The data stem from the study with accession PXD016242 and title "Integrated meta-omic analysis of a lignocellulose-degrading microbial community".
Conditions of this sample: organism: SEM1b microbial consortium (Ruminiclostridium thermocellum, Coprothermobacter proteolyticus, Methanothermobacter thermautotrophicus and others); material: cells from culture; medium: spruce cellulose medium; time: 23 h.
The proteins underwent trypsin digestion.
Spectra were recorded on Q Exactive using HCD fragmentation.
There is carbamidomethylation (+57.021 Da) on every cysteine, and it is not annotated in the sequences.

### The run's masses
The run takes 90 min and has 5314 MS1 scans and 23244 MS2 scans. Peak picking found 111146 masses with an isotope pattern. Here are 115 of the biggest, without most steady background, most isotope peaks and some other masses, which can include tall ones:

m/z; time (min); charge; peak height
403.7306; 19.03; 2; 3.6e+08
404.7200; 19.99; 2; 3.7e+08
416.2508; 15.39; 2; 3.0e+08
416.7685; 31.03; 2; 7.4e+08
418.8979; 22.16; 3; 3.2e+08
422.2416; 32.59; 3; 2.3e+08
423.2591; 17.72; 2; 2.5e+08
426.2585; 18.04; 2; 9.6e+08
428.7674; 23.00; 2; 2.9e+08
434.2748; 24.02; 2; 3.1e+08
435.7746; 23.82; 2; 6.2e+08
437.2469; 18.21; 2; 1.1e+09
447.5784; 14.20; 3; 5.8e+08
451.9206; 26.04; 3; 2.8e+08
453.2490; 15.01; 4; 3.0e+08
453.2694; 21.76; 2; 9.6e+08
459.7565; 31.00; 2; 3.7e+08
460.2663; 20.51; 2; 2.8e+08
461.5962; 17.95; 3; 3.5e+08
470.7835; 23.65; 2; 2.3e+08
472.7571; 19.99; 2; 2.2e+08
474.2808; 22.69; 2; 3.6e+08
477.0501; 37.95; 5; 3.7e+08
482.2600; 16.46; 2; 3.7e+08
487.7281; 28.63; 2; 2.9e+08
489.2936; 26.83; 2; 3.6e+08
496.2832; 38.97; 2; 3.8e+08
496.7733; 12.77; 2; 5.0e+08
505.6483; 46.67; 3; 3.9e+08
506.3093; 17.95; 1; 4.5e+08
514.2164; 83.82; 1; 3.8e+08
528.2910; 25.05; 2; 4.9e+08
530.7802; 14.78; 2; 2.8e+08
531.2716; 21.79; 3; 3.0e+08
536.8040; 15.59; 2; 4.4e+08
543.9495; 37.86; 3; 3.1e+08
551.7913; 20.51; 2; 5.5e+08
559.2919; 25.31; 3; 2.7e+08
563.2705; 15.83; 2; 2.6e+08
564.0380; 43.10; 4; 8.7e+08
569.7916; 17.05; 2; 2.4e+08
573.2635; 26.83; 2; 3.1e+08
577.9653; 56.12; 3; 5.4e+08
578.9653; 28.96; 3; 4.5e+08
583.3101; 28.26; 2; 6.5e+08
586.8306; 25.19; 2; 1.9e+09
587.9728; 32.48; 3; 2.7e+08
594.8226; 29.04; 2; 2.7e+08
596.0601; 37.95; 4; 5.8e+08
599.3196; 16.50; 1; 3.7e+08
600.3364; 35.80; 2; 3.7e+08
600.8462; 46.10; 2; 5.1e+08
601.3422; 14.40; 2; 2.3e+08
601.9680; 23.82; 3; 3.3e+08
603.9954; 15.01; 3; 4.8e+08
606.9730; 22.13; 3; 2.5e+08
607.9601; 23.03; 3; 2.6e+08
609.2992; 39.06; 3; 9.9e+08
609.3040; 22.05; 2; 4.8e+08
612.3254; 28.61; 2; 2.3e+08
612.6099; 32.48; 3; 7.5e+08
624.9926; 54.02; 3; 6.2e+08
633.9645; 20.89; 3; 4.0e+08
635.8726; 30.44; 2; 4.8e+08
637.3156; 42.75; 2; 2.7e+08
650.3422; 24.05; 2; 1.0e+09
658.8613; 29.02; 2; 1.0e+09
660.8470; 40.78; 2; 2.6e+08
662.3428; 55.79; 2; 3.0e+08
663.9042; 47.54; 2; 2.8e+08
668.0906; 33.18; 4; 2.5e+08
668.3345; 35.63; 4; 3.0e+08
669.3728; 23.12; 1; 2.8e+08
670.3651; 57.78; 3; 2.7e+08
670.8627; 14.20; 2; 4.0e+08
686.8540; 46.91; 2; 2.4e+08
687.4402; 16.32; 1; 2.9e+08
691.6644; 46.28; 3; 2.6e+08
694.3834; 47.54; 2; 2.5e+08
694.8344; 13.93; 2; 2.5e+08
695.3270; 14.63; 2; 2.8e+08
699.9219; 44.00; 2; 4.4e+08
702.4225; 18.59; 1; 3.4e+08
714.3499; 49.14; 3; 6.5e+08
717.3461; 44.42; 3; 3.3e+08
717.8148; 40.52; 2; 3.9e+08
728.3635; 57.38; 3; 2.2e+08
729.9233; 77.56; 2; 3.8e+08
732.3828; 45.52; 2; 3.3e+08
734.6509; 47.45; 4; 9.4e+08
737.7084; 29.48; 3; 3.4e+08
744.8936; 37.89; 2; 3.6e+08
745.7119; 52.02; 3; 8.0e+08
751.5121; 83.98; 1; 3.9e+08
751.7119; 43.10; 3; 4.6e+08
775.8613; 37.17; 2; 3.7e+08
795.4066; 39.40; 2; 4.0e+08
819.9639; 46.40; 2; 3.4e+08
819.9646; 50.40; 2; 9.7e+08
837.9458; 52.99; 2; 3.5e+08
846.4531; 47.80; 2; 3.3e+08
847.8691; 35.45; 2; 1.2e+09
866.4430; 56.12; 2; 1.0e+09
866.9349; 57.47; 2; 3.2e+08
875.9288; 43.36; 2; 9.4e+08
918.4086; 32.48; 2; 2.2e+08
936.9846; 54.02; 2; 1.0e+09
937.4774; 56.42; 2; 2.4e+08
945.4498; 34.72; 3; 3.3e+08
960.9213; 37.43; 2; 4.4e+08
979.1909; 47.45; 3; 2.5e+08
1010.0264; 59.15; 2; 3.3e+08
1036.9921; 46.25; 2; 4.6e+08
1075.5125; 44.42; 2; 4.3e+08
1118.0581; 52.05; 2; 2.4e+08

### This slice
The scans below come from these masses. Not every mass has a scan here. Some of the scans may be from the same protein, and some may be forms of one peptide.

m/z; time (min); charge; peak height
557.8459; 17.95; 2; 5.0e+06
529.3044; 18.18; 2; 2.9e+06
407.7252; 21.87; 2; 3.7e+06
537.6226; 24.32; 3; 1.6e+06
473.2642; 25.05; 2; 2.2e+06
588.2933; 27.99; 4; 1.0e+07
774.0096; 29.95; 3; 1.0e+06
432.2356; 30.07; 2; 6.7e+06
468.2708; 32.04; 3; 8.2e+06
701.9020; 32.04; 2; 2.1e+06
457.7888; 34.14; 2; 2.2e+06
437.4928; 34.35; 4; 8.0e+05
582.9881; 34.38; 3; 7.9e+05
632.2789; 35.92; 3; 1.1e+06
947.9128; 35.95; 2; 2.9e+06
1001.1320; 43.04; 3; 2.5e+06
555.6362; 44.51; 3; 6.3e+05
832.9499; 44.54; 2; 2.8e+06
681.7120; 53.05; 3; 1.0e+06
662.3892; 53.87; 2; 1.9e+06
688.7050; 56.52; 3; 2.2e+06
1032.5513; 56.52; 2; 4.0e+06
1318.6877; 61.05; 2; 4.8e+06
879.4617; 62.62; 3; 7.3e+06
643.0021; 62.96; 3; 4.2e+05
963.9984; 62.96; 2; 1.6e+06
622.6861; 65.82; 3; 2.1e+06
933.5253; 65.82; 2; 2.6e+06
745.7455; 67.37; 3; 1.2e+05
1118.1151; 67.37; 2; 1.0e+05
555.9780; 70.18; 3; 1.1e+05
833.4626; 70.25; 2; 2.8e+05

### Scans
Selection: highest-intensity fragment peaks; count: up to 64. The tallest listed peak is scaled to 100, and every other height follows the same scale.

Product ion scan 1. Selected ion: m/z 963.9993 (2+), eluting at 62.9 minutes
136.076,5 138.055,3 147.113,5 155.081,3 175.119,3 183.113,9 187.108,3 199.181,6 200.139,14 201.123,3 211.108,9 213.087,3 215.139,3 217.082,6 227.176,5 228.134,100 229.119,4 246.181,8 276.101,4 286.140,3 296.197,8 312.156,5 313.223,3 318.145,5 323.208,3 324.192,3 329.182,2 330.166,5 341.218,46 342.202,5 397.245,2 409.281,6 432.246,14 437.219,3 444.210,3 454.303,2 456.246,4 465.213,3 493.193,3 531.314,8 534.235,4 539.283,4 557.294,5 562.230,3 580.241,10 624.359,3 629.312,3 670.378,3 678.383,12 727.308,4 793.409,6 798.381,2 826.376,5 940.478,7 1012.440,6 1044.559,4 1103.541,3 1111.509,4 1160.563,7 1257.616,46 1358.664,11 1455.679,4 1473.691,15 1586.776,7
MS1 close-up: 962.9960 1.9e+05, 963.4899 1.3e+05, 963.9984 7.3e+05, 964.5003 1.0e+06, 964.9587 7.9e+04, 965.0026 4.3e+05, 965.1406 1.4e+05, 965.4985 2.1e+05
Peptide candidates:
1) INIIDTPGYFDFVGEVK [almost certain]
Fragment matches: Y immonium = 136.076, y1 = 147.113, int PG = 155.081, int II-CO = 199.181, a2 = 200.139, int ID-CO = 201.123, b2-NH3 = 211.108, int DT = 217.082, int II = 227.176, b2 = 228.134, int ID = 229.119, y2 = 246.181, int VGE = 286.140, int IDT-H2O = 312.156, a3 = 313.223, int PGY = 318.145, b3-H2O = 323.208, b3-NH3 = 324.192, int IDT = 330.166, b3 = 341.218, int IID = 342.202, y4 = 432.246, b4 = 454.303, int NIID = 456.246, int PGYF = 465.213, y5 = 531.314, int PGYFD = 580.241, y11^2+ = 629.312, b6 = 670.378, y6 = 678.383, int PGYFDF = 727.308, y7 = 793.409, y8 = 940.478, y9 = 1103.541, y10 = 1160.563, y11 = 1257.616, y12 = 1358.664, y13-H2O = 1455.679, y13 = 1473.691, y14 = 1586.776

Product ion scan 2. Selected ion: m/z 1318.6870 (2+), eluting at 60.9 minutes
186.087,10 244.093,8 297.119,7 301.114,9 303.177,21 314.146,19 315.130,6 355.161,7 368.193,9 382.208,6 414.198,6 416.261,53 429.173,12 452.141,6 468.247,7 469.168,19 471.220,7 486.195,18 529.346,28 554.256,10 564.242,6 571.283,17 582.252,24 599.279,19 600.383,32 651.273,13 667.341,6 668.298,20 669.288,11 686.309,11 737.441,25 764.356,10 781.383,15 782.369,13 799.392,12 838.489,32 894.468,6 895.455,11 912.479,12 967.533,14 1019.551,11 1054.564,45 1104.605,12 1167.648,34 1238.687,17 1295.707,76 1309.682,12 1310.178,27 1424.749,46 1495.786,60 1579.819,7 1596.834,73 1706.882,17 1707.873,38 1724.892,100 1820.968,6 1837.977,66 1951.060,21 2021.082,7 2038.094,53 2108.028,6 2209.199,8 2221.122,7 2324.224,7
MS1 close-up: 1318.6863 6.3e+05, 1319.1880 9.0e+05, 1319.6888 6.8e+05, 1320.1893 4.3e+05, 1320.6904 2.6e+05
Peptide candidates:
1) NAQDGISLIQTAEGALSETHAILQR [more likely than not]
Fragment matches: b2 = 186.087, int QD = 244.093, b3-NH3 = 297.119, int QDG = 301.114, y2 = 303.177, b3 = 314.146, int AQD = 315.130, int QDGI = 414.198, y3 = 416.261, b4 = 429.173, b5-NH3 = 469.168, b5 = 486.195, y4 = 529.346, a6 = 571.283, b6-NH3 = 582.252, b6 = 599.279, y5 = 600.383, b7-H2O = 668.298, b7-NH3 = 669.288, b7 = 686.309, y6 = 737.441, b8-H2O = 781.383, b8-NH3 = 782.369, b8 = 799.392, y7 = 838.489, b9-H2O = 894.468, b9-NH3 = 895.455, b9 = 912.479, y8 = 967.533, y19^2+ = 1019.551, y9 = 1054.564, y21^2+ = 1104.605, y10 = 1167.648, y11 = 1238.687, y12 = 1295.707, precursor-H2O^2+ = 1309.682, precursor-NH3^2+ = 1310.178, y13 = 1424.749, y14 = 1495.786, y15-NH3 = 1579.819, y15 = 1596.834, y16-H2O = 1706.882, y16-NH3 = 1707.873, y16 = 1724.892, y17 = 1837.977, y18 = 1951.060, y19-NH3 = 2021.082, y19 = 2038.094, b21 = 2108.028, b22 = 2221.122

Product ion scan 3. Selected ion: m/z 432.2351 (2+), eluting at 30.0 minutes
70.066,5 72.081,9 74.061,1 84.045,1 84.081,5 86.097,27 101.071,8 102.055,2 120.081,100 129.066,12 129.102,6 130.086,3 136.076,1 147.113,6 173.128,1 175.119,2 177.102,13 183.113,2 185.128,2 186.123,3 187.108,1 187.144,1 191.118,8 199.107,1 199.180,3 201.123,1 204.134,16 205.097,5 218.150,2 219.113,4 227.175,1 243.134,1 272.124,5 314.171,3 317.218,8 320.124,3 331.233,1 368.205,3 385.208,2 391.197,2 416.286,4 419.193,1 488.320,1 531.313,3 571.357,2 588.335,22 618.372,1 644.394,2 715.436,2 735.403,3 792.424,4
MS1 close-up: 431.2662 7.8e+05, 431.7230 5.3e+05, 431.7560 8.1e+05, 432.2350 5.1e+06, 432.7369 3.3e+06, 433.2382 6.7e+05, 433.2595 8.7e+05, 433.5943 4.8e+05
Peptide candidates:
1) AGFGDVIGK [almost certain]
Fragment matches: V immonium = 72.081, K-NH3 immonium = 84.081, L/I immonium = 86.097, a2 = 101.071, F immonium = 120.081, b2 = 129.066, y1-H2O = 129.102, y1-NH3 = 130.086, y1 = 147.113, int GF-CO = 177.102, y2-H2O = 186.123, y2-NH3 = 187.108, y2 = 204.134, int GF = 205.097, int GDV = 272.124, y3 = 317.218, int FGD = 320.124, y7^2+ = 368.205, int GDVI = 385.208, y4 = 416.286, int FGDV = 419.193, y5 = 531.313, y6 = 588.335, y7 = 735.403, y8 = 792.424

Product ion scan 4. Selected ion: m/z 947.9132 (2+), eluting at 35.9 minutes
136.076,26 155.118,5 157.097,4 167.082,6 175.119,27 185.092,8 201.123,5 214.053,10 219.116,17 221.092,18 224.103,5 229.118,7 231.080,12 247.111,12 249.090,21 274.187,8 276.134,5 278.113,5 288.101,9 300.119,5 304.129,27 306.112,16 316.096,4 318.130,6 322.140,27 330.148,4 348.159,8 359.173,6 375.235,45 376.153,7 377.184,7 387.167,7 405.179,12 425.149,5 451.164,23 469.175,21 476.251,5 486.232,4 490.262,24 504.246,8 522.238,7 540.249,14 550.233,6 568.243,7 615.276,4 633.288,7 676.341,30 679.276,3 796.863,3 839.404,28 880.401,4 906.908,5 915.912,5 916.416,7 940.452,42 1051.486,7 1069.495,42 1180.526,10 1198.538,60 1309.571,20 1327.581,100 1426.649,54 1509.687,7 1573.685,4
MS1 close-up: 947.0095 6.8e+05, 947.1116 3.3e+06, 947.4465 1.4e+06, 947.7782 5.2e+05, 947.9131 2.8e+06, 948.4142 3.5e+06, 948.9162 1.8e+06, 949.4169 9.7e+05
Peptide candidates:
1) YGTM[+15.9949]VEEETYWDTVR [almost certain]
Fragment matches: Y immonium = 136.076, y1 = 175.119, int TV = 201.123, int M[+15.9949]V-CO = 219.116, b2 = 221.092, int VE = 229.118, int TM[+15.9949]-H2O = 231.080, int M[+15.9949]V = 247.111, int TM[+15.9949] = 249.090, y2 = 274.187, int GTM[+15.9949]-H2O = 288.101, b3-H2O = 304.129, int GTM[+15.9949] = 306.112, b3 = 322.140, int TM[+15.9949]V-H2O = 330.148, int TM[+15.9949]V = 348.159, y3 = 375.235, int M[+15.9949]VE = 376.153, b4-CH4SO = 405.179, b4-H2O = 451.164, b4 = 469.175, y4 = 490.262, b5-CH4SO = 504.246, a5 = 540.249, b5-H2O = 550.233, b5 = 568.243, b6-CH4SO = 633.288, y5 = 676.341, b6-H2O = 679.276, y6 = 839.404, precursor-CH4SO^2+ = 915.912, precursor-CH4SO^2+ iso1 = 916.416, y7 = 940.452, y8-H2O = 1051.486, y8 = 1069.495, y9-H2O = 1180.526, y9 = 1198.538, y10-H2O = 1309.571, y10 = 1327.581, y11 = 1426.649, y12-CH4SO = 1509.687, y12 = 1573.685

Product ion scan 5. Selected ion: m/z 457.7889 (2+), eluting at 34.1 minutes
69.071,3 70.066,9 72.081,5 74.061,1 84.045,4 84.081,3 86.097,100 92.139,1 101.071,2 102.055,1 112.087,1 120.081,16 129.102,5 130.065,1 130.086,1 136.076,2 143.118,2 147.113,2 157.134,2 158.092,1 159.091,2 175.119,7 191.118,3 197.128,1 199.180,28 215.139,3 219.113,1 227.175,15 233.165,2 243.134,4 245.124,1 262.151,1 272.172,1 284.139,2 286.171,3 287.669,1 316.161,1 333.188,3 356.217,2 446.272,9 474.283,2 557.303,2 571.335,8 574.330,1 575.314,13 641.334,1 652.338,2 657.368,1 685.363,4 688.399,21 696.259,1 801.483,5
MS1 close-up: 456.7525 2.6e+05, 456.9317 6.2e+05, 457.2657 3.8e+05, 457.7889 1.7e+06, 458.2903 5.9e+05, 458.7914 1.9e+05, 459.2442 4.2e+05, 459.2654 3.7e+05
Peptide candidates:
1) ILIELASR [almost certain]
Fragment matches: E-H2O immonium = 84.045, L/I immonium = 86.097, E immonium = 102.055, R-NH3 immonium = 112.087, y1-NH3 = 158.092, y1 = 175.119, a2 = 199.180, int IE-CO = 215.139, b2 = 227.175, int IE = 243.134, y2-NH3 = 245.124, y2 = 262.151, y3-NH3 = 316.161, y3 = 333.188, int LIE = 356.217, y4 = 446.272, y5-H2O = 557.303, y5 = 575.314, y6 = 688.399, y7 = 801.483

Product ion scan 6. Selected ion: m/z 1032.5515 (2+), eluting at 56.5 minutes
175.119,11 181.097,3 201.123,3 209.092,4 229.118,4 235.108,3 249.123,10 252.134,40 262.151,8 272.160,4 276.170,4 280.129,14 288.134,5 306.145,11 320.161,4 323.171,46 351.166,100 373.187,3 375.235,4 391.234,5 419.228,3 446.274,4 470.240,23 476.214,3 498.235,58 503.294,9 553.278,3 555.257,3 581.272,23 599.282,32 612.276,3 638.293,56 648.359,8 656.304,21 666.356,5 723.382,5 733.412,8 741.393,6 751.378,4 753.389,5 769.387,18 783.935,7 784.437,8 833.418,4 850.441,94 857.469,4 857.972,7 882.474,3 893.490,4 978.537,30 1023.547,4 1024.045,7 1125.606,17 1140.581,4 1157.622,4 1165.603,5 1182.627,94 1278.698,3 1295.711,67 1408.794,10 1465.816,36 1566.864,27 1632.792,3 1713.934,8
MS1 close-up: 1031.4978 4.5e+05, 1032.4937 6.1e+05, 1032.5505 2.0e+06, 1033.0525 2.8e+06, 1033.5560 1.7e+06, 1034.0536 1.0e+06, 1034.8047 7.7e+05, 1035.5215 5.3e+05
Peptide candidates:
1) [-17.0265]-QPAAFTGIIGFKPSYGAISR [almost certain]
Fragment matches: y1 = 175.119, a2 = 181.097, int IS = 201.123, b2 = 209.092, int FT = 249.123, a3 = 252.134, y2 = 262.151, int TGI = 272.160, int FK = 276.170, b3 = 280.129, int FTG-H2O = 288.134, int FTG = 306.145, int AFT = 320.161, a4 = 323.171, b4 = 351.166, y3 = 375.235, int FTGI = 419.228, y4 = 446.274, a5 = 470.240, int PSYGA = 476.214, b5 = 498.235, y5 = 503.294, b6-H2O = 581.272, b6 = 599.282, b7-H2O = 638.293, y12^2+ = 648.359, b7 = 656.304, y6 = 666.356, y14^2+ = 733.412, a8 = 741.393, b8-H2O = 751.378, y7 = 753.389, b8 = 769.387, y15^2+ = 783.935, y15^2+ iso1 = 784.437, y8-NH3 = 833.418, y8 = 850.441, y16^2+ = 857.469, y16^2+ iso1 = 857.972, b9 = 882.474, y9 = 978.537, precursor-H2O^2+ = 1023.547, precursor-NH3^2+ = 1024.045, y10 = 1125.606, y11-NH3 = 1165.603, y11 = 1182.627, y12 = 1295.711, y13 = 1408.794, y14 = 1465.816, y15 = 1566.864, y16 = 1713.934

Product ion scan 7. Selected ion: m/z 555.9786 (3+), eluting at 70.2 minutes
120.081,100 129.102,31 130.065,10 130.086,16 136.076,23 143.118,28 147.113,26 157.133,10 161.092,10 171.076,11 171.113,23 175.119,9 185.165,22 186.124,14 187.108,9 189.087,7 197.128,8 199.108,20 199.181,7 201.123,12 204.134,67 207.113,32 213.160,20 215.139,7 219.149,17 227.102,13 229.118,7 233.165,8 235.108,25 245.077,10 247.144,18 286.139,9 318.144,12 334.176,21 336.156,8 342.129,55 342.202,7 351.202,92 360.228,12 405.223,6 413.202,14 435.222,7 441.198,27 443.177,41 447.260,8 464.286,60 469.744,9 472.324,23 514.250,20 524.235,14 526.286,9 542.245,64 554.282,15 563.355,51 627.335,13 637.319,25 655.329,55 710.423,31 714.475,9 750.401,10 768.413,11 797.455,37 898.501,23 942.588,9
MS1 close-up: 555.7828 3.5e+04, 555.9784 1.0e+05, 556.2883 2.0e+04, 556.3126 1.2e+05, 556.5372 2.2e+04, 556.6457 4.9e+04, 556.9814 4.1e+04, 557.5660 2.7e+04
Peptide candidates:
1) TPEDVLLTSFVLFGK [almost certain]
Fragment matches: F immonium = 120.081, y1-H2O = 129.102, y1-NH3 = 130.086, y1 = 147.113, int TS-CO = 161.092, int TS-H2O = 171.076, a2 = 171.113, int VL-CO = 185.165, y2-H2O = 186.124, y2-NH3 = 187.108, int TS = 189.087, int LT-H2O = 197.128, b2 = 199.108, y2 = 204.134, int SF-CO = 207.113, int VL = 213.160, int LT = 215.139, int FV-CO = 219.149, int PE = 227.102, int SF = 235.108, int ED = 245.077, int FV = 247.144, int TSF-H2O = 318.144, y3-NH3 = 334.176, int TSF = 336.156, int PED = 342.129, y3 = 351.202, int FVL = 360.228, int TSFV = 435.222, int PEDV = 441.198, b4 = 443.177, y4-NH3 = 447.260, y4 = 464.286, a5 = 514.250, b5-H2O = 524.235, b5 = 542.245, int PEDVL = 554.282, y5 = 563.355, a6 = 627.335, b6-H2O = 637.319, b6 = 655.329, y6 = 710.423, b7-H2O = 750.401, b7 = 768.413, y7 = 797.455, y8 = 898.501

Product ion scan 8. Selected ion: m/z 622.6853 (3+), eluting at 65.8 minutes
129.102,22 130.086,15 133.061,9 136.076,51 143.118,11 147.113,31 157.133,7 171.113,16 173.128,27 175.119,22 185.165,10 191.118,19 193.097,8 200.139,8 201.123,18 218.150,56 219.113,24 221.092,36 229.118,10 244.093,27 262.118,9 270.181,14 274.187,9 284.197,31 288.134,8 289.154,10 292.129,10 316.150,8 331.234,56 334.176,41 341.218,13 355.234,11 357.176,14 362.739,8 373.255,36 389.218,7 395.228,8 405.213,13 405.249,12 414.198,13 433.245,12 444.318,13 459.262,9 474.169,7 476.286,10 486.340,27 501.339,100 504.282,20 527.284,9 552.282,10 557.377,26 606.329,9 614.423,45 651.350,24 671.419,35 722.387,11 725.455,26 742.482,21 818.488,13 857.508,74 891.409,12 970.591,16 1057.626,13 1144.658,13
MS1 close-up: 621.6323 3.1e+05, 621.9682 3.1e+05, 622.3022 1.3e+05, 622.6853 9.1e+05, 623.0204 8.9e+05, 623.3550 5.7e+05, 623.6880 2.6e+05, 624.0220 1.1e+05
Peptide candidates:
1) YGLVAFASSLDQIGILAK [almost certain]
Fragment matches: y1-H2O = 129.102, y1-NH3 = 130.086, Y immonium = 136.076, int GL-CO = 143.118, y1 = 147.113, int GL = 171.113, int AF-CO = 191.118, a2 = 193.097, y2-H2O = 200.139, y2-NH3 = 201.123, y2 = 218.150, int AF = 219.113, b2 = 221.092, int LD = 229.118, int DQ = 244.093, int GLV = 270.181, int LVA = 284.197, int SLD = 316.150, y3 = 331.234, b3 = 334.176, int GLVA = 341.218, int GILA = 355.234, int LDQ = 357.176, int VAFA = 389.218, a4 = 405.249, int DQIG = 414.198, b4 = 433.245, y4 = 444.318, a5 = 476.286, y5 = 501.339, b5 = 504.282, y6 = 614.423, b6 = 651.350, b7 = 722.387, y7-NH3 = 725.455, y7 = 742.482, y8 = 857.508, y9 = 970.591, y10 = 1057.626, y11 = 1144.658

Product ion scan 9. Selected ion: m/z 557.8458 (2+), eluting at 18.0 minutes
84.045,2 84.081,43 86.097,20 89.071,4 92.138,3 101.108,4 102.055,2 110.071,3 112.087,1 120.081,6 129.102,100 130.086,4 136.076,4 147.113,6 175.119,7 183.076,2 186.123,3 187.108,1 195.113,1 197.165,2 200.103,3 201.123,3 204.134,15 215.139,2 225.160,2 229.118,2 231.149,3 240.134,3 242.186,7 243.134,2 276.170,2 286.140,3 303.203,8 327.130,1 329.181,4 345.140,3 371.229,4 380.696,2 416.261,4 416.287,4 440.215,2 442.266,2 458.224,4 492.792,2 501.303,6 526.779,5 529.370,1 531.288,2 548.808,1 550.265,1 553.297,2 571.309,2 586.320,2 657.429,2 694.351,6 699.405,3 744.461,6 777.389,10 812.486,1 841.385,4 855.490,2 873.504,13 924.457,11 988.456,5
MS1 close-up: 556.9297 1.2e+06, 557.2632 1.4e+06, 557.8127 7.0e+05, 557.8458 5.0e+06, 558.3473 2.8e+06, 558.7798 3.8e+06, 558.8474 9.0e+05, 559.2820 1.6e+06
Peptide candidates:
1) LKESGAIIVGK [almost certain]
Fragment matches: E-H2O immonium = 84.045, K-NH3 immonium = 84.081, L/I immonium = 86.097, K immonium = 101.108, E immonium = 102.055, y1-H2O = 129.102, y1-NH3 = 130.086, y1 = 147.113, y2-H2O = 186.123, y2-NH3 = 187.108, y2 = 204.134, b2-NH3 = 225.160, b2 = 242.186, y3 = 303.203, int SGAI = 329.181, int ESGA = 345.140, b3 = 371.229, y4 = 416.287, y10-NH3^2+ = 492.792, y10^2+ = 501.303, y5 = 529.370, b6 = 586.320, y7 = 657.429, b7 = 699.405, y8 = 744.461, b8 = 812.486, y9-H2O = 855.490, y9 = 873.504

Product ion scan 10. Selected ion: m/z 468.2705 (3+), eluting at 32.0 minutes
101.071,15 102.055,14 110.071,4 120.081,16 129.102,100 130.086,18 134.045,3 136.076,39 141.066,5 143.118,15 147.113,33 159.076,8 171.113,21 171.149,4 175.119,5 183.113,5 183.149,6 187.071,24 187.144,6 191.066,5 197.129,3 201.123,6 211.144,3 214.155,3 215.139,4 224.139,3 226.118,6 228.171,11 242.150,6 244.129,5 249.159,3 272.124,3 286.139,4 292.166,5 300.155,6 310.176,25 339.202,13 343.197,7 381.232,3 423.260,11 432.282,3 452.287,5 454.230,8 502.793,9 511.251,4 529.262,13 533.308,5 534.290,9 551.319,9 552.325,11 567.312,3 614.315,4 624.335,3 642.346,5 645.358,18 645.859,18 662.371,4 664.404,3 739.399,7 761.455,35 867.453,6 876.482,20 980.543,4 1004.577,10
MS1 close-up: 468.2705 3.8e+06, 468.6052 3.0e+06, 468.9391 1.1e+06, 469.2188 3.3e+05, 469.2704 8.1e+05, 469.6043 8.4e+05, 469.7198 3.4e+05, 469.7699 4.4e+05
Peptide candidates:
1) LGEVKDPLQLYK [almost certain]
Fragment matches: Q immonium = 101.071, E immonium = 102.055, y1-H2O = 129.102, y1-NH3 = 130.086, Y immonium = 136.076, a2 = 143.118, y1 = 147.113, int GE-CO = 159.076, b2 = 171.113, int PL-CO = 183.149, int GE = 187.071, int PL = 211.144, int LQ-CO = 214.155, int VK = 228.171, int LQ = 242.150, int KD = 244.129, int GEV = 286.139, y2-H2O = 292.166, b3 = 300.155, y2 = 310.176, int PLQ = 339.202, int VKD = 343.197, y6^2+ = 381.232, y3 = 423.260, int PLQL = 452.287, int DPLQ = 454.230, y8^2+ = 502.793, y4-H2O = 533.308, y4-NH3 = 534.290, y4 = 551.319, y9^2+ = 552.325, b6-H2O = 624.335, b6 = 642.346, y11^2+ = 645.358, y11^2+ iso1 = 645.859, y5 = 664.404, b7 = 739.399, y6 = 761.455, y7 = 876.482, b9 = 980.543, y8 = 1004.577

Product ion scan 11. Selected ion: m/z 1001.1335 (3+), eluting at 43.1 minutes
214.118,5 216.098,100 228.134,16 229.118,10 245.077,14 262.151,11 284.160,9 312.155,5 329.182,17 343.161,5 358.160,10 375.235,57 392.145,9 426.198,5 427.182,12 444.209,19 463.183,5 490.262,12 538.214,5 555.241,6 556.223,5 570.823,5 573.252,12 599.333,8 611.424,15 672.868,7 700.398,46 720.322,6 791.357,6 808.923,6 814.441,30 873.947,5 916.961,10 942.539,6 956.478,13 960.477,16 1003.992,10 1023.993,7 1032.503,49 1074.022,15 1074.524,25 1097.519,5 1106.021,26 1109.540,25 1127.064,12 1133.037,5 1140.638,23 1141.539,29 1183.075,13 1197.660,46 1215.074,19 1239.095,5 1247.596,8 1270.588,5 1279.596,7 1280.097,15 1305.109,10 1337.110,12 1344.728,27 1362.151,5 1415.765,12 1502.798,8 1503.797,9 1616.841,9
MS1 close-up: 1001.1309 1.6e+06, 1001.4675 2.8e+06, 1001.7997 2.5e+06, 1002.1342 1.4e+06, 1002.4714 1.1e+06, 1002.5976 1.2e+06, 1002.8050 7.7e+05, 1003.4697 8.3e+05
Peptide candidates:
1) TNLDEFAM[+15.9949]GSSSENSAFGPTKNPLDLSR [almost certain]
Fragment matches: b2 = 216.098, int NL = 228.134, int LD = 229.118, int DE = 245.077, y2 = 262.151, b3-NH3 = 312.155, b3 = 329.182, int NLD = 343.161, int LDE = 358.160, y3 = 375.235, int DEF = 392.145, b4-H2O = 426.198, b4-NH3 = 427.182, b4 = 444.209, int DEFA = 463.183, y4 = 490.262, b5-H2O = 555.241, b5-NH3 = 556.223, y10^2+ = 570.823, b5 = 573.252, y11^2+ = 599.333, y12^2+ = 672.868, y6 = 700.398, b6 = 720.322, b7 = 791.357, y15^2+ = 808.923, y7 = 814.441, y17^2+ = 916.961, y8 = 942.539, y18^2+ = 960.477, y19^2+ = 1003.992, y20-NH3^2+ = 1023.993, y20^2+ = 1032.503, y21-CH4SO^2+ = 1074.022, y21-CH4SO^2+ iso1 = 1074.524, y21^2+ = 1106.021, y22-CH4SO^2+ = 1109.540, y22-NH3^2+ = 1133.037, y10 = 1140.638, y22^2+ = 1141.539, y23-CH4SO^2+ = 1183.075, y11 = 1197.660, y23^2+ = 1215.074, y24-CH4SO^2+ = 1247.596, y24-H2O^2+ = 1270.588, y24^2+ = 1279.596, y24^2+ iso1 = 1280.097, y25-CH4SO^2+ = 1305.109, y25^2+ = 1337.110, y12 = 1344.728, y13 = 1415.765, y14 = 1502.798, y14 iso1 = 1503.797, y15 = 1616.841

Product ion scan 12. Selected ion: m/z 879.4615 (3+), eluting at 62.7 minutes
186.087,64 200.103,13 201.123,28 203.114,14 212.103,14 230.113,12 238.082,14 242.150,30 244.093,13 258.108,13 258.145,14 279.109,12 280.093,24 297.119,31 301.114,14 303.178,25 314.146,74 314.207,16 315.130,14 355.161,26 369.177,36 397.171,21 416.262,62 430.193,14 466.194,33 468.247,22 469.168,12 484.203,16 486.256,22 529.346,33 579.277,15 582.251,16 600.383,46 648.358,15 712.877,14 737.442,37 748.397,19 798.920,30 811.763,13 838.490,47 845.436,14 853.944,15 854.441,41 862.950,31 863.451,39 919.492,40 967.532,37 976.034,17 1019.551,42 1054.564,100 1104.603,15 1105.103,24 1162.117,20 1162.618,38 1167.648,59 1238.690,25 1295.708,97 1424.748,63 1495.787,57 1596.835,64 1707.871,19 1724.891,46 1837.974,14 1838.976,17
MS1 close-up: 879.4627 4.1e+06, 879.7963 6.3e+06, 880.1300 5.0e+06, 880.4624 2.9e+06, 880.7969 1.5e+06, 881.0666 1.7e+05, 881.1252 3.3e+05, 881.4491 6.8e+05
Peptide candidates:
1) NAQDGISLIQTAEGALSETHAILQR [more likely than not]
Fragment matches: b2 = 186.087, int AQ = 200.103, int IS = 201.123, int QT-H2O = 212.103, int QT = 230.113, int IQ = 242.150, int QD = 244.093, int AEG = 258.108, int GIS = 258.145, b3-NH3 = 297.119, int QDG = 301.114, y2 = 303.178, b3 = 314.146, int ISL = 314.207, int AQD = 315.130, y3 = 416.262, int QTAE = 430.193, b5-NH3 = 469.168, y4 = 529.346, b6-NH3 = 582.251, y5 = 600.383, y12^2+ = 648.358, y13^2+ = 712.877, y6 = 737.442, y14^2+ = 748.397, y15^2+ = 798.920, y7 = 838.490, y16-H2O^2+ = 853.944, y16-NH3^2+ = 854.441, y16^2+ = 862.950, y16^2+ iso1 = 863.451, y17^2+ = 919.492, y8 = 967.532, y18^2+ = 976.034, y19^2+ = 1019.551, y9 = 1054.564, y21^2+ = 1104.603, y21^2+ iso1 = 1105.103, y22^2+ = 1162.117, y22^2+ iso1 = 1162.618, y10 = 1167.648, y11 = 1238.690, y12 = 1295.708, y13 = 1424.748, y14 = 1495.787, y15 = 1596.835, y16-NH3 = 1707.871, y16 = 1724.891, y17 = 1837.974, y17 iso1 = 1838.976

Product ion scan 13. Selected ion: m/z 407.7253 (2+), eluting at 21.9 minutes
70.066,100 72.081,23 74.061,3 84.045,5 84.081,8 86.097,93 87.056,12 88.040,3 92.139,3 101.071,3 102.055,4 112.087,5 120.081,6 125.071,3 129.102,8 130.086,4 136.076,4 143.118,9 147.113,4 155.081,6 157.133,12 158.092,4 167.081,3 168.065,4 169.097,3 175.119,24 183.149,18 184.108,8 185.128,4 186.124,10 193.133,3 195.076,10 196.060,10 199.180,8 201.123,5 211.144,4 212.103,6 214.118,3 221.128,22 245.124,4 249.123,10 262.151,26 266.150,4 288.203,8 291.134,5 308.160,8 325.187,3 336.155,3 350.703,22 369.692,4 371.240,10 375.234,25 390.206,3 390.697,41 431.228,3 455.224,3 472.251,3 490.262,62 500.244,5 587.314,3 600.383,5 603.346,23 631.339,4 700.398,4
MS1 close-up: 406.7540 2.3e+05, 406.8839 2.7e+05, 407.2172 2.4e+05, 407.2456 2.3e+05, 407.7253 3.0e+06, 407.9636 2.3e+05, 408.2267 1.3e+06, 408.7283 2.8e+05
Against scan 11, the neutral mass is about 2186.94 Da lighter. Recurring here: scan 11's y2, y3, y4 and y6.
Peptide candidates:
1) NPLDLSR [almost certain]
Fragment matches: P immonium = 70.066, L/I immonium = 86.097, a1 = 87.056, D immonium = 88.040, R-NH3 immonium = 112.087, y1-NH3 = 158.092, y1 = 175.119, int PL-CO = 183.149, a2 = 184.108, b2-NH3 = 195.076, int LS = 201.123, int PL = 211.144, b2 = 212.103, y2-NH3 = 245.124, y2 = 262.151, b3-NH3 = 308.160, b3 = 325.187, y6^2+ = 350.703, y3 = 375.234, y4-H2O = 472.251, y4 = 490.262, y5 = 603.346, y6 = 700.398

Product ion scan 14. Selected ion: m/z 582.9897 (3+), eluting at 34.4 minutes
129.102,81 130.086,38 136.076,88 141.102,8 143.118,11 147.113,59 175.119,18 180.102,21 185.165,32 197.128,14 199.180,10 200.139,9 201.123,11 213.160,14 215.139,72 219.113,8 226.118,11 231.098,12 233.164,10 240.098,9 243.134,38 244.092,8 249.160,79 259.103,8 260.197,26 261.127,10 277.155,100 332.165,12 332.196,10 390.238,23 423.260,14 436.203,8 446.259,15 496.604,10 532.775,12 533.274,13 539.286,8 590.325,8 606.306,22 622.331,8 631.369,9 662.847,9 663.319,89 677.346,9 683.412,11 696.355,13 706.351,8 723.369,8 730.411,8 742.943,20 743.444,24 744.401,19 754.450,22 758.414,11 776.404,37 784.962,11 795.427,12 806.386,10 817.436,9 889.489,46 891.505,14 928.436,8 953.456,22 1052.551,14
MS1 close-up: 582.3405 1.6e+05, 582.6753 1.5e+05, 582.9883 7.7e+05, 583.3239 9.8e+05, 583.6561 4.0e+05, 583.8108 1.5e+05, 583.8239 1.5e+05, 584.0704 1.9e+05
Peptide candidates:
1) LEQDKELHAFLYLK [almost certain]
Fragment matches: y1-H2O = 129.102, y1-NH3 = 130.086, Y immonium = 136.076, y1 = 147.113, a2 = 215.139, b2 = 243.134, y2 = 260.197, int AFL = 332.196, int LYL = 390.238, y3 = 423.260, y7^2+ = 446.259, b9^2+ = 532.775, b9^2+ iso1 = 533.274, b10^2+ = 606.306, y10^2+ = 631.369, b11^2+ = 662.847, y5 = 683.412, y12-NH3^2+ = 744.401, y6 = 754.450, y13^2+ = 817.436, y7 = 891.505

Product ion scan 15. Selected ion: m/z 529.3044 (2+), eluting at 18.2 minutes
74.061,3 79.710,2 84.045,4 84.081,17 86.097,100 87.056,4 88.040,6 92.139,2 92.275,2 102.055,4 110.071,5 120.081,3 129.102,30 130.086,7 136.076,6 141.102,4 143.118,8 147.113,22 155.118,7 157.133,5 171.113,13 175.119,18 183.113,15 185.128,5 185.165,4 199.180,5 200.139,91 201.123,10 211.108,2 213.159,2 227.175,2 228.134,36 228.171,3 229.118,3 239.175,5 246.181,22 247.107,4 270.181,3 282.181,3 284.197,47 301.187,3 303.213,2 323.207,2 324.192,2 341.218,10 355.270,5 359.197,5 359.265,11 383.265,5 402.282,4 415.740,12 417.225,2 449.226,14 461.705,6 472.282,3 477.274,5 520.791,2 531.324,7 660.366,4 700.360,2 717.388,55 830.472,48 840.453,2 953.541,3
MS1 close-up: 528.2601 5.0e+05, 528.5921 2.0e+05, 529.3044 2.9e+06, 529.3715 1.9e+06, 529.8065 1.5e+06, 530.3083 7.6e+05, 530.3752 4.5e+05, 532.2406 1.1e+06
Peptide candidates:
1) NLLGEEVKR [almost certain]
Fragment matches: E-H2O immonium = 84.045, K-NH3 immonium = 84.081, L/I immonium = 86.097, a1 = 87.056, E immonium = 102.055, int LG-CO = 143.118, int LG = 171.113, y1 = 175.119, int LL-CO = 199.180, a2 = 200.139, int EV-CO = 201.123, b2-NH3 = 211.108, int LL = 227.175, b2 = 228.134, int VK = 228.171, int EV = 229.118, int LLG = 284.197, y2 = 303.213, b3-H2O = 323.207, b3-NH3 = 324.192, b3 = 341.218, y6^2+ = 359.197, y3 = 402.282, y7^2+ = 415.740, y8^2+ = 472.282, precursor-NH3^2+ = 520.791, y4 = 531.324, y5 = 660.366, y6-NH3 = 700.360, y6 = 717.388, y7 = 830.472

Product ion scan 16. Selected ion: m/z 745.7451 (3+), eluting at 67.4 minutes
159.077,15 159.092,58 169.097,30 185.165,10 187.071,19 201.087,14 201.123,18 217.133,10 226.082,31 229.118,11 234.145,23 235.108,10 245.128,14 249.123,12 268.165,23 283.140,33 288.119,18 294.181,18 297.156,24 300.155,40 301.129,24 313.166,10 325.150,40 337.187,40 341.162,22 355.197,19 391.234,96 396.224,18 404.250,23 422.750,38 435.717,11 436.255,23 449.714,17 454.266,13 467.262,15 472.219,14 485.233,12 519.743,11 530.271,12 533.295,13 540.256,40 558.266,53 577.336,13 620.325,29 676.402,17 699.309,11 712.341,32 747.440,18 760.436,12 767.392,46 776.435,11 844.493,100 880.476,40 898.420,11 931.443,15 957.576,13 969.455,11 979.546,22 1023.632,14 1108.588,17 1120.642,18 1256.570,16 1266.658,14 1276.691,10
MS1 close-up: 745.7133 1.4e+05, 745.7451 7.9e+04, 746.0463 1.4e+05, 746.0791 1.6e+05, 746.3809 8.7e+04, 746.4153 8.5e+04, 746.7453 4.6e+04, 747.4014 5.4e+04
Peptide candidates:
1) ADLFTTPANLAYLPAVSVPFK [almost certain]
Fragment matches: a2 = 159.077, b2 = 187.071, int PAV = 268.165, int PAN = 283.140, y2 = 294.181, b3 = 300.155, int PAVS = 355.197, y3 = 391.234, int PANL = 396.224, y8^2+ = 422.750, int PAVSV = 454.266, int PANLA = 467.262, y5 = 577.336, y6 = 676.402, y7 = 747.440, y8 = 844.493, b9 = 931.443, y9 = 957.576, y10 = 1120.642
Probable co-eluting peptide: HYASVPGWASAEVIFSEGLSK, charge 3, m/z 745.71; its peaks: y2 = 234.145, b2 = 301.129, y4 = 404.250, y5 = 533.295, b5 = 558.266, y6 = 620.325, b7 = 712.341, y7 = 767.392, y8 = 880.476, b8 = 898.420, b9 = 969.455, y9 = 979.546, y10 = 1108.588, b12 = 1256.570, y12 = 1266.658

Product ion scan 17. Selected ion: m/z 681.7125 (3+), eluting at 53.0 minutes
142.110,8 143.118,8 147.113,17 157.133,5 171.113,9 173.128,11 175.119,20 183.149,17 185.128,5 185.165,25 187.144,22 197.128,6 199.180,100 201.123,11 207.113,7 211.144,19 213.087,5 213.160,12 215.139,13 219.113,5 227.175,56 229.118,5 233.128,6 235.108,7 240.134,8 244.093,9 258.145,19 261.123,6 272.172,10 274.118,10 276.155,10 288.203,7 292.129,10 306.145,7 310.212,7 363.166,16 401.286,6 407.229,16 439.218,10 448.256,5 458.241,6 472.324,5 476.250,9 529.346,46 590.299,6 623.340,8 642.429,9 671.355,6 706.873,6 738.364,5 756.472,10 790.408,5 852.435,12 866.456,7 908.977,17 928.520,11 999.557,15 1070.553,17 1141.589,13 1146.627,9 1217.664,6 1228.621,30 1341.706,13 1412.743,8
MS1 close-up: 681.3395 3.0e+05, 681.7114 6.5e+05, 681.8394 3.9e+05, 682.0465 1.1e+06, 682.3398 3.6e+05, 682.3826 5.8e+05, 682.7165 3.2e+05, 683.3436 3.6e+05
Peptide candidates:
1) ILLGSFALSAGFKDALYEK [almost certain]
Fragment matches: int LG-CO = 143.118, y1 = 147.113, int AL-CO = 157.133, int LG = 171.113, int LS-CO = 173.128, int AL = 185.128, a2 = 199.180, int LS = 201.123, int SF-CO = 207.113, int FA = 219.113, b2 = 227.175, int SF = 235.108, y2-H2O = 258.145, int GSF-H2O = 274.118, y2 = 276.155, int GSF = 292.129, int SFA = 306.145, int GSFA = 363.166, y3 = 439.218, y5 = 623.340, y12^2+ = 671.355, y13^2+ = 706.873, y6 = 738.364, y16^2+ = 852.435, y7 = 866.456, y17^2+ = 908.977, y9 = 1070.553, y10 = 1141.589, y11 = 1228.621, y12 = 1341.706, y13 = 1412.743

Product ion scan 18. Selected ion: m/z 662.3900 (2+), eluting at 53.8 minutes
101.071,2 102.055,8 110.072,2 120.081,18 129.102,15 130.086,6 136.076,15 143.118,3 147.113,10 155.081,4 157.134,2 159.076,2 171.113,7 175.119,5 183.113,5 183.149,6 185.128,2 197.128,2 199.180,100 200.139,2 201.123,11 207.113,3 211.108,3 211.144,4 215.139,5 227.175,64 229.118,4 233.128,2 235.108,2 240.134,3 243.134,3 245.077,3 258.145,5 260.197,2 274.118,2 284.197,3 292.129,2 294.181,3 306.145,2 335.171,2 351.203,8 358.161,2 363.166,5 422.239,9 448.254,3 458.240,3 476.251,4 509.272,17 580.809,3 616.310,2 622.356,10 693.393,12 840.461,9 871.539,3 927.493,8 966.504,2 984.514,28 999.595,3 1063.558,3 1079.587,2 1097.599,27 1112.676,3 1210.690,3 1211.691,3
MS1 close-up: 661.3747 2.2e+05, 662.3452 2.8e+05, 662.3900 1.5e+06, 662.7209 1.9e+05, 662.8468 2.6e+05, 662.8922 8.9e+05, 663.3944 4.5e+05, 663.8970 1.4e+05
Relative to scan 17, the neutral mass is about 719.35 Da lighter. Recurring here: that scan's b2 and y1. Shifted by that mass: that scan's y9 to 351.203 (y3 here), y10 to 422.239 (y4 here), y11 to 509.272 (y5 here), y12 to 622.356 (y6 here), y13 to 693.393 (y7 here).
Peptide candidates:
1) ILLGSFALSAGFK [almost certain]
Fragment matches: F immonium = 120.081, y1-H2O = 129.102, y1-NH3 = 130.086, int LG-CO = 143.118, y1 = 147.113, int AL-CO = 157.134, int SA = 159.076, int LG = 171.113, int LS-H2O = 183.113, int AL = 185.128, a2 = 199.180, int LS = 201.123, int SF-CO = 207.113, b2 = 227.175, int SF = 235.108, int LGS-H2O = 240.134, int LGS = 258.145, int GSF-H2O = 274.118, int LLG = 284.197, int GSF = 292.129, y2 = 294.181, int SFA = 306.145, y3 = 351.203, int GSFA = 363.166, y4 = 422.239, y5 = 509.272, y6 = 622.356, y7 = 693.393, y8 = 840.461, y9 = 927.493, y10-H2O = 966.504, y10 = 984.514, y11-H2O = 1079.587, y11 = 1097.599, y12 = 1210.690, y12 iso1 = 1211.691

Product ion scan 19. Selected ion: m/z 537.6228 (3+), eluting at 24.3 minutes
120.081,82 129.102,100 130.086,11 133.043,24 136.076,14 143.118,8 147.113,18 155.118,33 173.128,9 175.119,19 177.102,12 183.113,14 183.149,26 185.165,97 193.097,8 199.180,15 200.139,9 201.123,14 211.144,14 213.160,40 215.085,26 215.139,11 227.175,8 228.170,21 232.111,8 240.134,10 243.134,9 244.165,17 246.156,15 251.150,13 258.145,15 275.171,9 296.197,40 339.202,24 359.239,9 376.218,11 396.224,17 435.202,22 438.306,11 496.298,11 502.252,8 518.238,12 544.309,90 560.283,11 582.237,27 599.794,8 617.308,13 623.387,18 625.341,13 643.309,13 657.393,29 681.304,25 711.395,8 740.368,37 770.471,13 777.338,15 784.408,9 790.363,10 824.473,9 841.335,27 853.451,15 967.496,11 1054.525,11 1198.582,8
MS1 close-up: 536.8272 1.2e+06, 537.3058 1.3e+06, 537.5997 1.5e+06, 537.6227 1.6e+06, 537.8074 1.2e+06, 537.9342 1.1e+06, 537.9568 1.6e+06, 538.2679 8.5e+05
Peptide candidates:
1) VILSGSSNIDEHIAR [almost certain]
Fragment matches: y1 = 175.119, a2 = 185.165, b2 = 213.160, int LSG-H2O = 240.134, y2 = 246.156, int LSG = 258.145, y3 = 359.239, y4 = 496.298, y11^2+ = 599.794, y5 = 625.341, y12^2+ = 643.309, y6 = 740.368, y7 = 853.451, y8 = 967.496, y9 = 1054.525, y11 = 1198.582

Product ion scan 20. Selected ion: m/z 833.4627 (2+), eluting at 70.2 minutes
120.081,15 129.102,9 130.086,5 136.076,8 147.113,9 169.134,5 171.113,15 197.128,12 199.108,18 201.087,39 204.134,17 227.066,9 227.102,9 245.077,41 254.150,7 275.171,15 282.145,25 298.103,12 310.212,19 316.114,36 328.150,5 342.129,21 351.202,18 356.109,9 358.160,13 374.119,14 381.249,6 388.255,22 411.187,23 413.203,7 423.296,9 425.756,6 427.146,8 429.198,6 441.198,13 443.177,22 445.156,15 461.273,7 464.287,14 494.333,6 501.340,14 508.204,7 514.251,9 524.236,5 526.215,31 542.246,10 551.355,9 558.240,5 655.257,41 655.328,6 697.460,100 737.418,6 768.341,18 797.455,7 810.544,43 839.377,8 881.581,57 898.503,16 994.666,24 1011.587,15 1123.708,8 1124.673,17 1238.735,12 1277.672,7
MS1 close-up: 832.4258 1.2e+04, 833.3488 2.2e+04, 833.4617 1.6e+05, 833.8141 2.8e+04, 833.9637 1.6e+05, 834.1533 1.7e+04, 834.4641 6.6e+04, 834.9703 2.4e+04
Same neutral mass as scan 7, at another charge and at about the same time. The peaks in common include that scan's b5, b6, y1, y2, y3, y4, y7 and y8.
Peptide candidates:
1) TPEDVLLTSFVLFGK [almost certain]
Fragment matches: F immonium = 120.081, y1-H2O = 129.102, y1-NH3 = 130.086, y1 = 147.113, a2 = 171.113, b2 = 199.108, y2 = 204.134, b3 = 328.150, int PED = 342.129, y3 = 351.202, int PEDV = 441.198, b4 = 443.177, y4 = 464.287, a5 = 514.251, b5-H2O = 524.236, b5 = 542.246, b6 = 655.328, y7 = 797.455, y8 = 898.503, y9 = 1011.587, y10 = 1124.673

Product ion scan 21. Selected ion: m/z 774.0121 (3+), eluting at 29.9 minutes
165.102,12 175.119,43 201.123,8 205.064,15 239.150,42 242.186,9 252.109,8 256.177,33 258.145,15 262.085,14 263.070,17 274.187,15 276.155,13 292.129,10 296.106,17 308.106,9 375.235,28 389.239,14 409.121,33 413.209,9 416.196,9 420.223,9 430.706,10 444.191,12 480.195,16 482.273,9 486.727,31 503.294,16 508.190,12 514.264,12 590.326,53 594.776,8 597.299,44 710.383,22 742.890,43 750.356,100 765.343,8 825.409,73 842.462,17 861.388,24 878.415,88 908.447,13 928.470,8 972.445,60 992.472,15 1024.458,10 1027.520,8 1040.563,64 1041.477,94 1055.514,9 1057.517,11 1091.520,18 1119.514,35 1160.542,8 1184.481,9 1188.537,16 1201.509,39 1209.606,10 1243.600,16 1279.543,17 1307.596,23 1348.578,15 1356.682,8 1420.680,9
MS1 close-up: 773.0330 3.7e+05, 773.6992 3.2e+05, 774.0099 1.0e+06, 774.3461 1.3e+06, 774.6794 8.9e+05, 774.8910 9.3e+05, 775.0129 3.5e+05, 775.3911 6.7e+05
Peptide candidates:
1) VRPEDIDM[+15.9949]FCYQCSQTVR [almost certain]
Fragment matches: y1 = 175.119, int TV = 201.123, b2-NH3 = 239.150, b2 = 256.177, int DM[+15.9949] = 263.070, y2 = 274.187, int YQ = 292.129, int FC = 308.106, y3 = 375.235, b7^2+ = 413.209, y7-H2O^2+ = 430.706, b4 = 482.273, b8^2+ = 486.727, y4 = 503.294, y5 = 590.326, b5 = 597.299, b6 = 710.383, y6 = 750.356, b7 = 825.409, y7-NH3 = 861.388, y7 = 878.415, b8-CH4SO = 908.447, b8 = 972.445, y8-NH3 = 1024.458, y8 = 1041.477, b9-CH4SO = 1055.514, a9 = 1091.520, b9 = 1119.514, y9-NH3 = 1184.481, y9 = 1201.509, b10 = 1279.543, y10 = 1348.578

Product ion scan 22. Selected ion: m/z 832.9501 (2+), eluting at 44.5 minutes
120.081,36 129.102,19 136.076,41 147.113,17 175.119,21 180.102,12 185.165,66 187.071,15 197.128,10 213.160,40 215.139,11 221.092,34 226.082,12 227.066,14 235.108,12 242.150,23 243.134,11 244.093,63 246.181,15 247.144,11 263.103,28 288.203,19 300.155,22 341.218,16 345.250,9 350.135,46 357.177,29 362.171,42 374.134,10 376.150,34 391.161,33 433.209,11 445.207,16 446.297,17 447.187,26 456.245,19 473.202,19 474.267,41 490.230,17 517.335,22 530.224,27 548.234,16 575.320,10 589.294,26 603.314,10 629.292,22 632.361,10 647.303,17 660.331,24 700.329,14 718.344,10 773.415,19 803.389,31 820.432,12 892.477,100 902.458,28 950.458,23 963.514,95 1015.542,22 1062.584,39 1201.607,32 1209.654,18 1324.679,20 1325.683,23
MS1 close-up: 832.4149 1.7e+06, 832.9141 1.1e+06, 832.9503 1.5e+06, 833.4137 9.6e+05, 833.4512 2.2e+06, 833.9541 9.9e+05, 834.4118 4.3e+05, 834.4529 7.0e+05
Peptide candidates:
1) VLQDFVAPYDATVVK [almost certain]
Fragment matches: F immonium = 120.081, y1-H2O = 129.102, Y immonium = 136.076, y1 = 147.113, a2 = 185.165, int DA = 187.071, b2 = 213.160, int DF-CO = 235.108, int LQ = 242.150, int QD = 244.093, y2 = 246.181, int FV = 247.144, int DF = 263.103, b3 = 341.218, y3 = 345.250, int YDA = 350.135, int LQD = 357.177, int DFV = 362.171, int PYD = 376.150, int QDF = 391.161, int DFVA = 433.209, y4 = 446.297, int APYD = 447.187, b4 = 456.245, int QDFV = 490.230, y5 = 517.335, int PYDAT = 548.234, a5 = 575.320, b5 = 603.314, y6 = 632.361, int PYDATV = 647.303, b7 = 773.415, y8 = 892.477, y9 = 963.514, y10 = 1062.584, y11 = 1209.654, y12 = 1324.679, y12 iso1 = 1325.683

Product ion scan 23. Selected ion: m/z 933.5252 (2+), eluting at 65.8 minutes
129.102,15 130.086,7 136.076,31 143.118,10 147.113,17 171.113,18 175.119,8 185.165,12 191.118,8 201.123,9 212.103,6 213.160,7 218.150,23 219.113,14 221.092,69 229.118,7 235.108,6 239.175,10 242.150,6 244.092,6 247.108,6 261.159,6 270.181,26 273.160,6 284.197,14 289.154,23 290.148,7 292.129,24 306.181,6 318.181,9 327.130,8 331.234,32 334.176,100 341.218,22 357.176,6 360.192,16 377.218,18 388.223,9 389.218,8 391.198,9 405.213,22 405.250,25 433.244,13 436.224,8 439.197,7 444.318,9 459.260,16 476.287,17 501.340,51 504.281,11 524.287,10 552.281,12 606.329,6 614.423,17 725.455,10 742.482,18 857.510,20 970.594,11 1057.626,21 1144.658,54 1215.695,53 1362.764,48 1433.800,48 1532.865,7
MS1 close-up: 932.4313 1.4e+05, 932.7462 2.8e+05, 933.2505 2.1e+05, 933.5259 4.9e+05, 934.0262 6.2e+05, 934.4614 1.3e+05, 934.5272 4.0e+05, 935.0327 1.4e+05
Same neutral mass as scan 8, at another charge and at about the same time. Recurring here: scan 8's y4, y5, y6, y7, y8, y9, y10 and y11.
Peptide candidates:
1) YGLVAFASSLDQIGILAK [almost certain]
Fragment matches: y1-H2O = 129.102, y1-NH3 = 130.086, Y immonium = 136.076, int GL-CO = 143.118, y1 = 147.113, int GL = 171.113, int LV-CO = 185.165, int AF-CO = 191.118, y2-NH3 = 201.123, int LV = 213.160, y2 = 218.150, int AF = 219.113, b2 = 221.092, int LD = 229.118, int QI = 242.150, int DQ = 244.092, int GLV = 270.181, int LVA = 284.197, int AFA = 290.148, a3 = 306.181, int VAF = 318.181, y3 = 331.234, b3 = 334.176, int GLVA = 341.218, int LDQ = 357.176, int VAFA = 389.218, a4 = 405.250, b4 = 433.244, y4 = 444.318, a5 = 476.287, y5 = 501.340, b5 = 504.281, y6 = 614.423, y7-NH3 = 725.455, y7 = 742.482, y8 = 857.510, y9 = 970.594, y10 = 1057.626, y11 = 1144.658, y12 = 1215.695, y13 = 1362.764, y14 = 1433.800, y15 = 1532.865

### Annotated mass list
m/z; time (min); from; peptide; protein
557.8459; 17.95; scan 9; LKESGAIIVGK; gatA
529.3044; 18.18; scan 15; NLLGEEVKR; gatA
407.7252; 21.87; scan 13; NPLDLSR; gatA
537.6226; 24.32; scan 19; VILSGSSNIDEHIAR; Type IV pilus assembly protein PilM (A3DD62)
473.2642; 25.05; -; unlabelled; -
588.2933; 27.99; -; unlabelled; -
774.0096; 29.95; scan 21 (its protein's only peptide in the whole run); VRPEDIDM[+15.9949]FCYQCSQTVR; hcp (rests on one peptide)
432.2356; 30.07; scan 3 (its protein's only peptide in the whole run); AGFGDVIGK; egsA3 (rests on one peptide)
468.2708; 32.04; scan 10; LGEVKDPLQLYK; gatA
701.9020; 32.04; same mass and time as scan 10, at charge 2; LGEVKDPLQLYK; gatA
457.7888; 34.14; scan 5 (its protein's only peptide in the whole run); ILIELASR; Threonylcarbamoyladenosine tRNA methylthiotransferase MtaB (A3DBR2) (rests on one peptide)
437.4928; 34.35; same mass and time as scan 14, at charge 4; LEQDKELHAFLYLK; gatA
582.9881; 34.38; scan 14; LEQDKELHAFLYLK; gatA
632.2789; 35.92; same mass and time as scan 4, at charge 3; YGTM[+15.9949]VEEETYWDTVR; gatA
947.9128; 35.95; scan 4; YGTM[+15.9949]VEEETYWDTVR; gatA
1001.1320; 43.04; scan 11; TNLDEFAM[+15.9949]GSSSENSAFGPTKNPLDLSR; gatA
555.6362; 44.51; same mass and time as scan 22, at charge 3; VLQDFVAPYDATVVK; gatA
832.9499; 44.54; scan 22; VLQDFVAPYDATVVK; gatA
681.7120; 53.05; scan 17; ILLGSFALSAGFKDALYEK; gatA
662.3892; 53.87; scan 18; ILLGSFALSAGFK; gatA
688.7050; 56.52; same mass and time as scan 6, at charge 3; [-17.0265]-QPAAFTGIIGFKPSYGAISR; gatA
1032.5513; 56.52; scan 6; [-17.0265]-QPAAFTGIIGFKPSYGAISR; gatA
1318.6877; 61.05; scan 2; NAQDGISLIQTAEGALSETHAILQR (uncertain); -
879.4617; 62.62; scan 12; NAQDGISLIQTAEGALSETHAILQR (uncertain); -
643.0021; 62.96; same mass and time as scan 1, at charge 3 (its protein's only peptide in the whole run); INIIDTPGYFDFVGEVK; fusA (rests on one peptide)
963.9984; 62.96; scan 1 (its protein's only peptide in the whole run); INIIDTPGYFDFVGEVK; fusA (rests on one peptide)
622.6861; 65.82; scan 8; YGLVAFASSLDQIGILAK; gatA
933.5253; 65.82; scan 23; YGLVAFASSLDQIGILAK; gatA
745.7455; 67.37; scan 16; ADLFTTPANLAYLPAVSVPFK; gatA
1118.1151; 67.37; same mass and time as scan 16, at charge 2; ADLFTTPANLAYLPAVSVPFK; gatA
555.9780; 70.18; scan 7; TPEDVLLTSFVLFGK; gatA
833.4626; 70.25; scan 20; TPEDVLLTSFVLFGK; gatA

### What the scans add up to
- Scans 4, 6, 7, 8, 9, 10, 11, 13, 14, 15, 16, 17, 18, 20, 22 and 23: 14 peptides of Glutamyl-tRNA(Gln) amidotransferase subunit A (gatA, B5Y6V0, Coprothermobacter proteolyticus). These scans cover residues 28-41, 89-103, 105-143, 175-227, 318-332, 336-344, 346-364 and 398-430 of its 464 residues.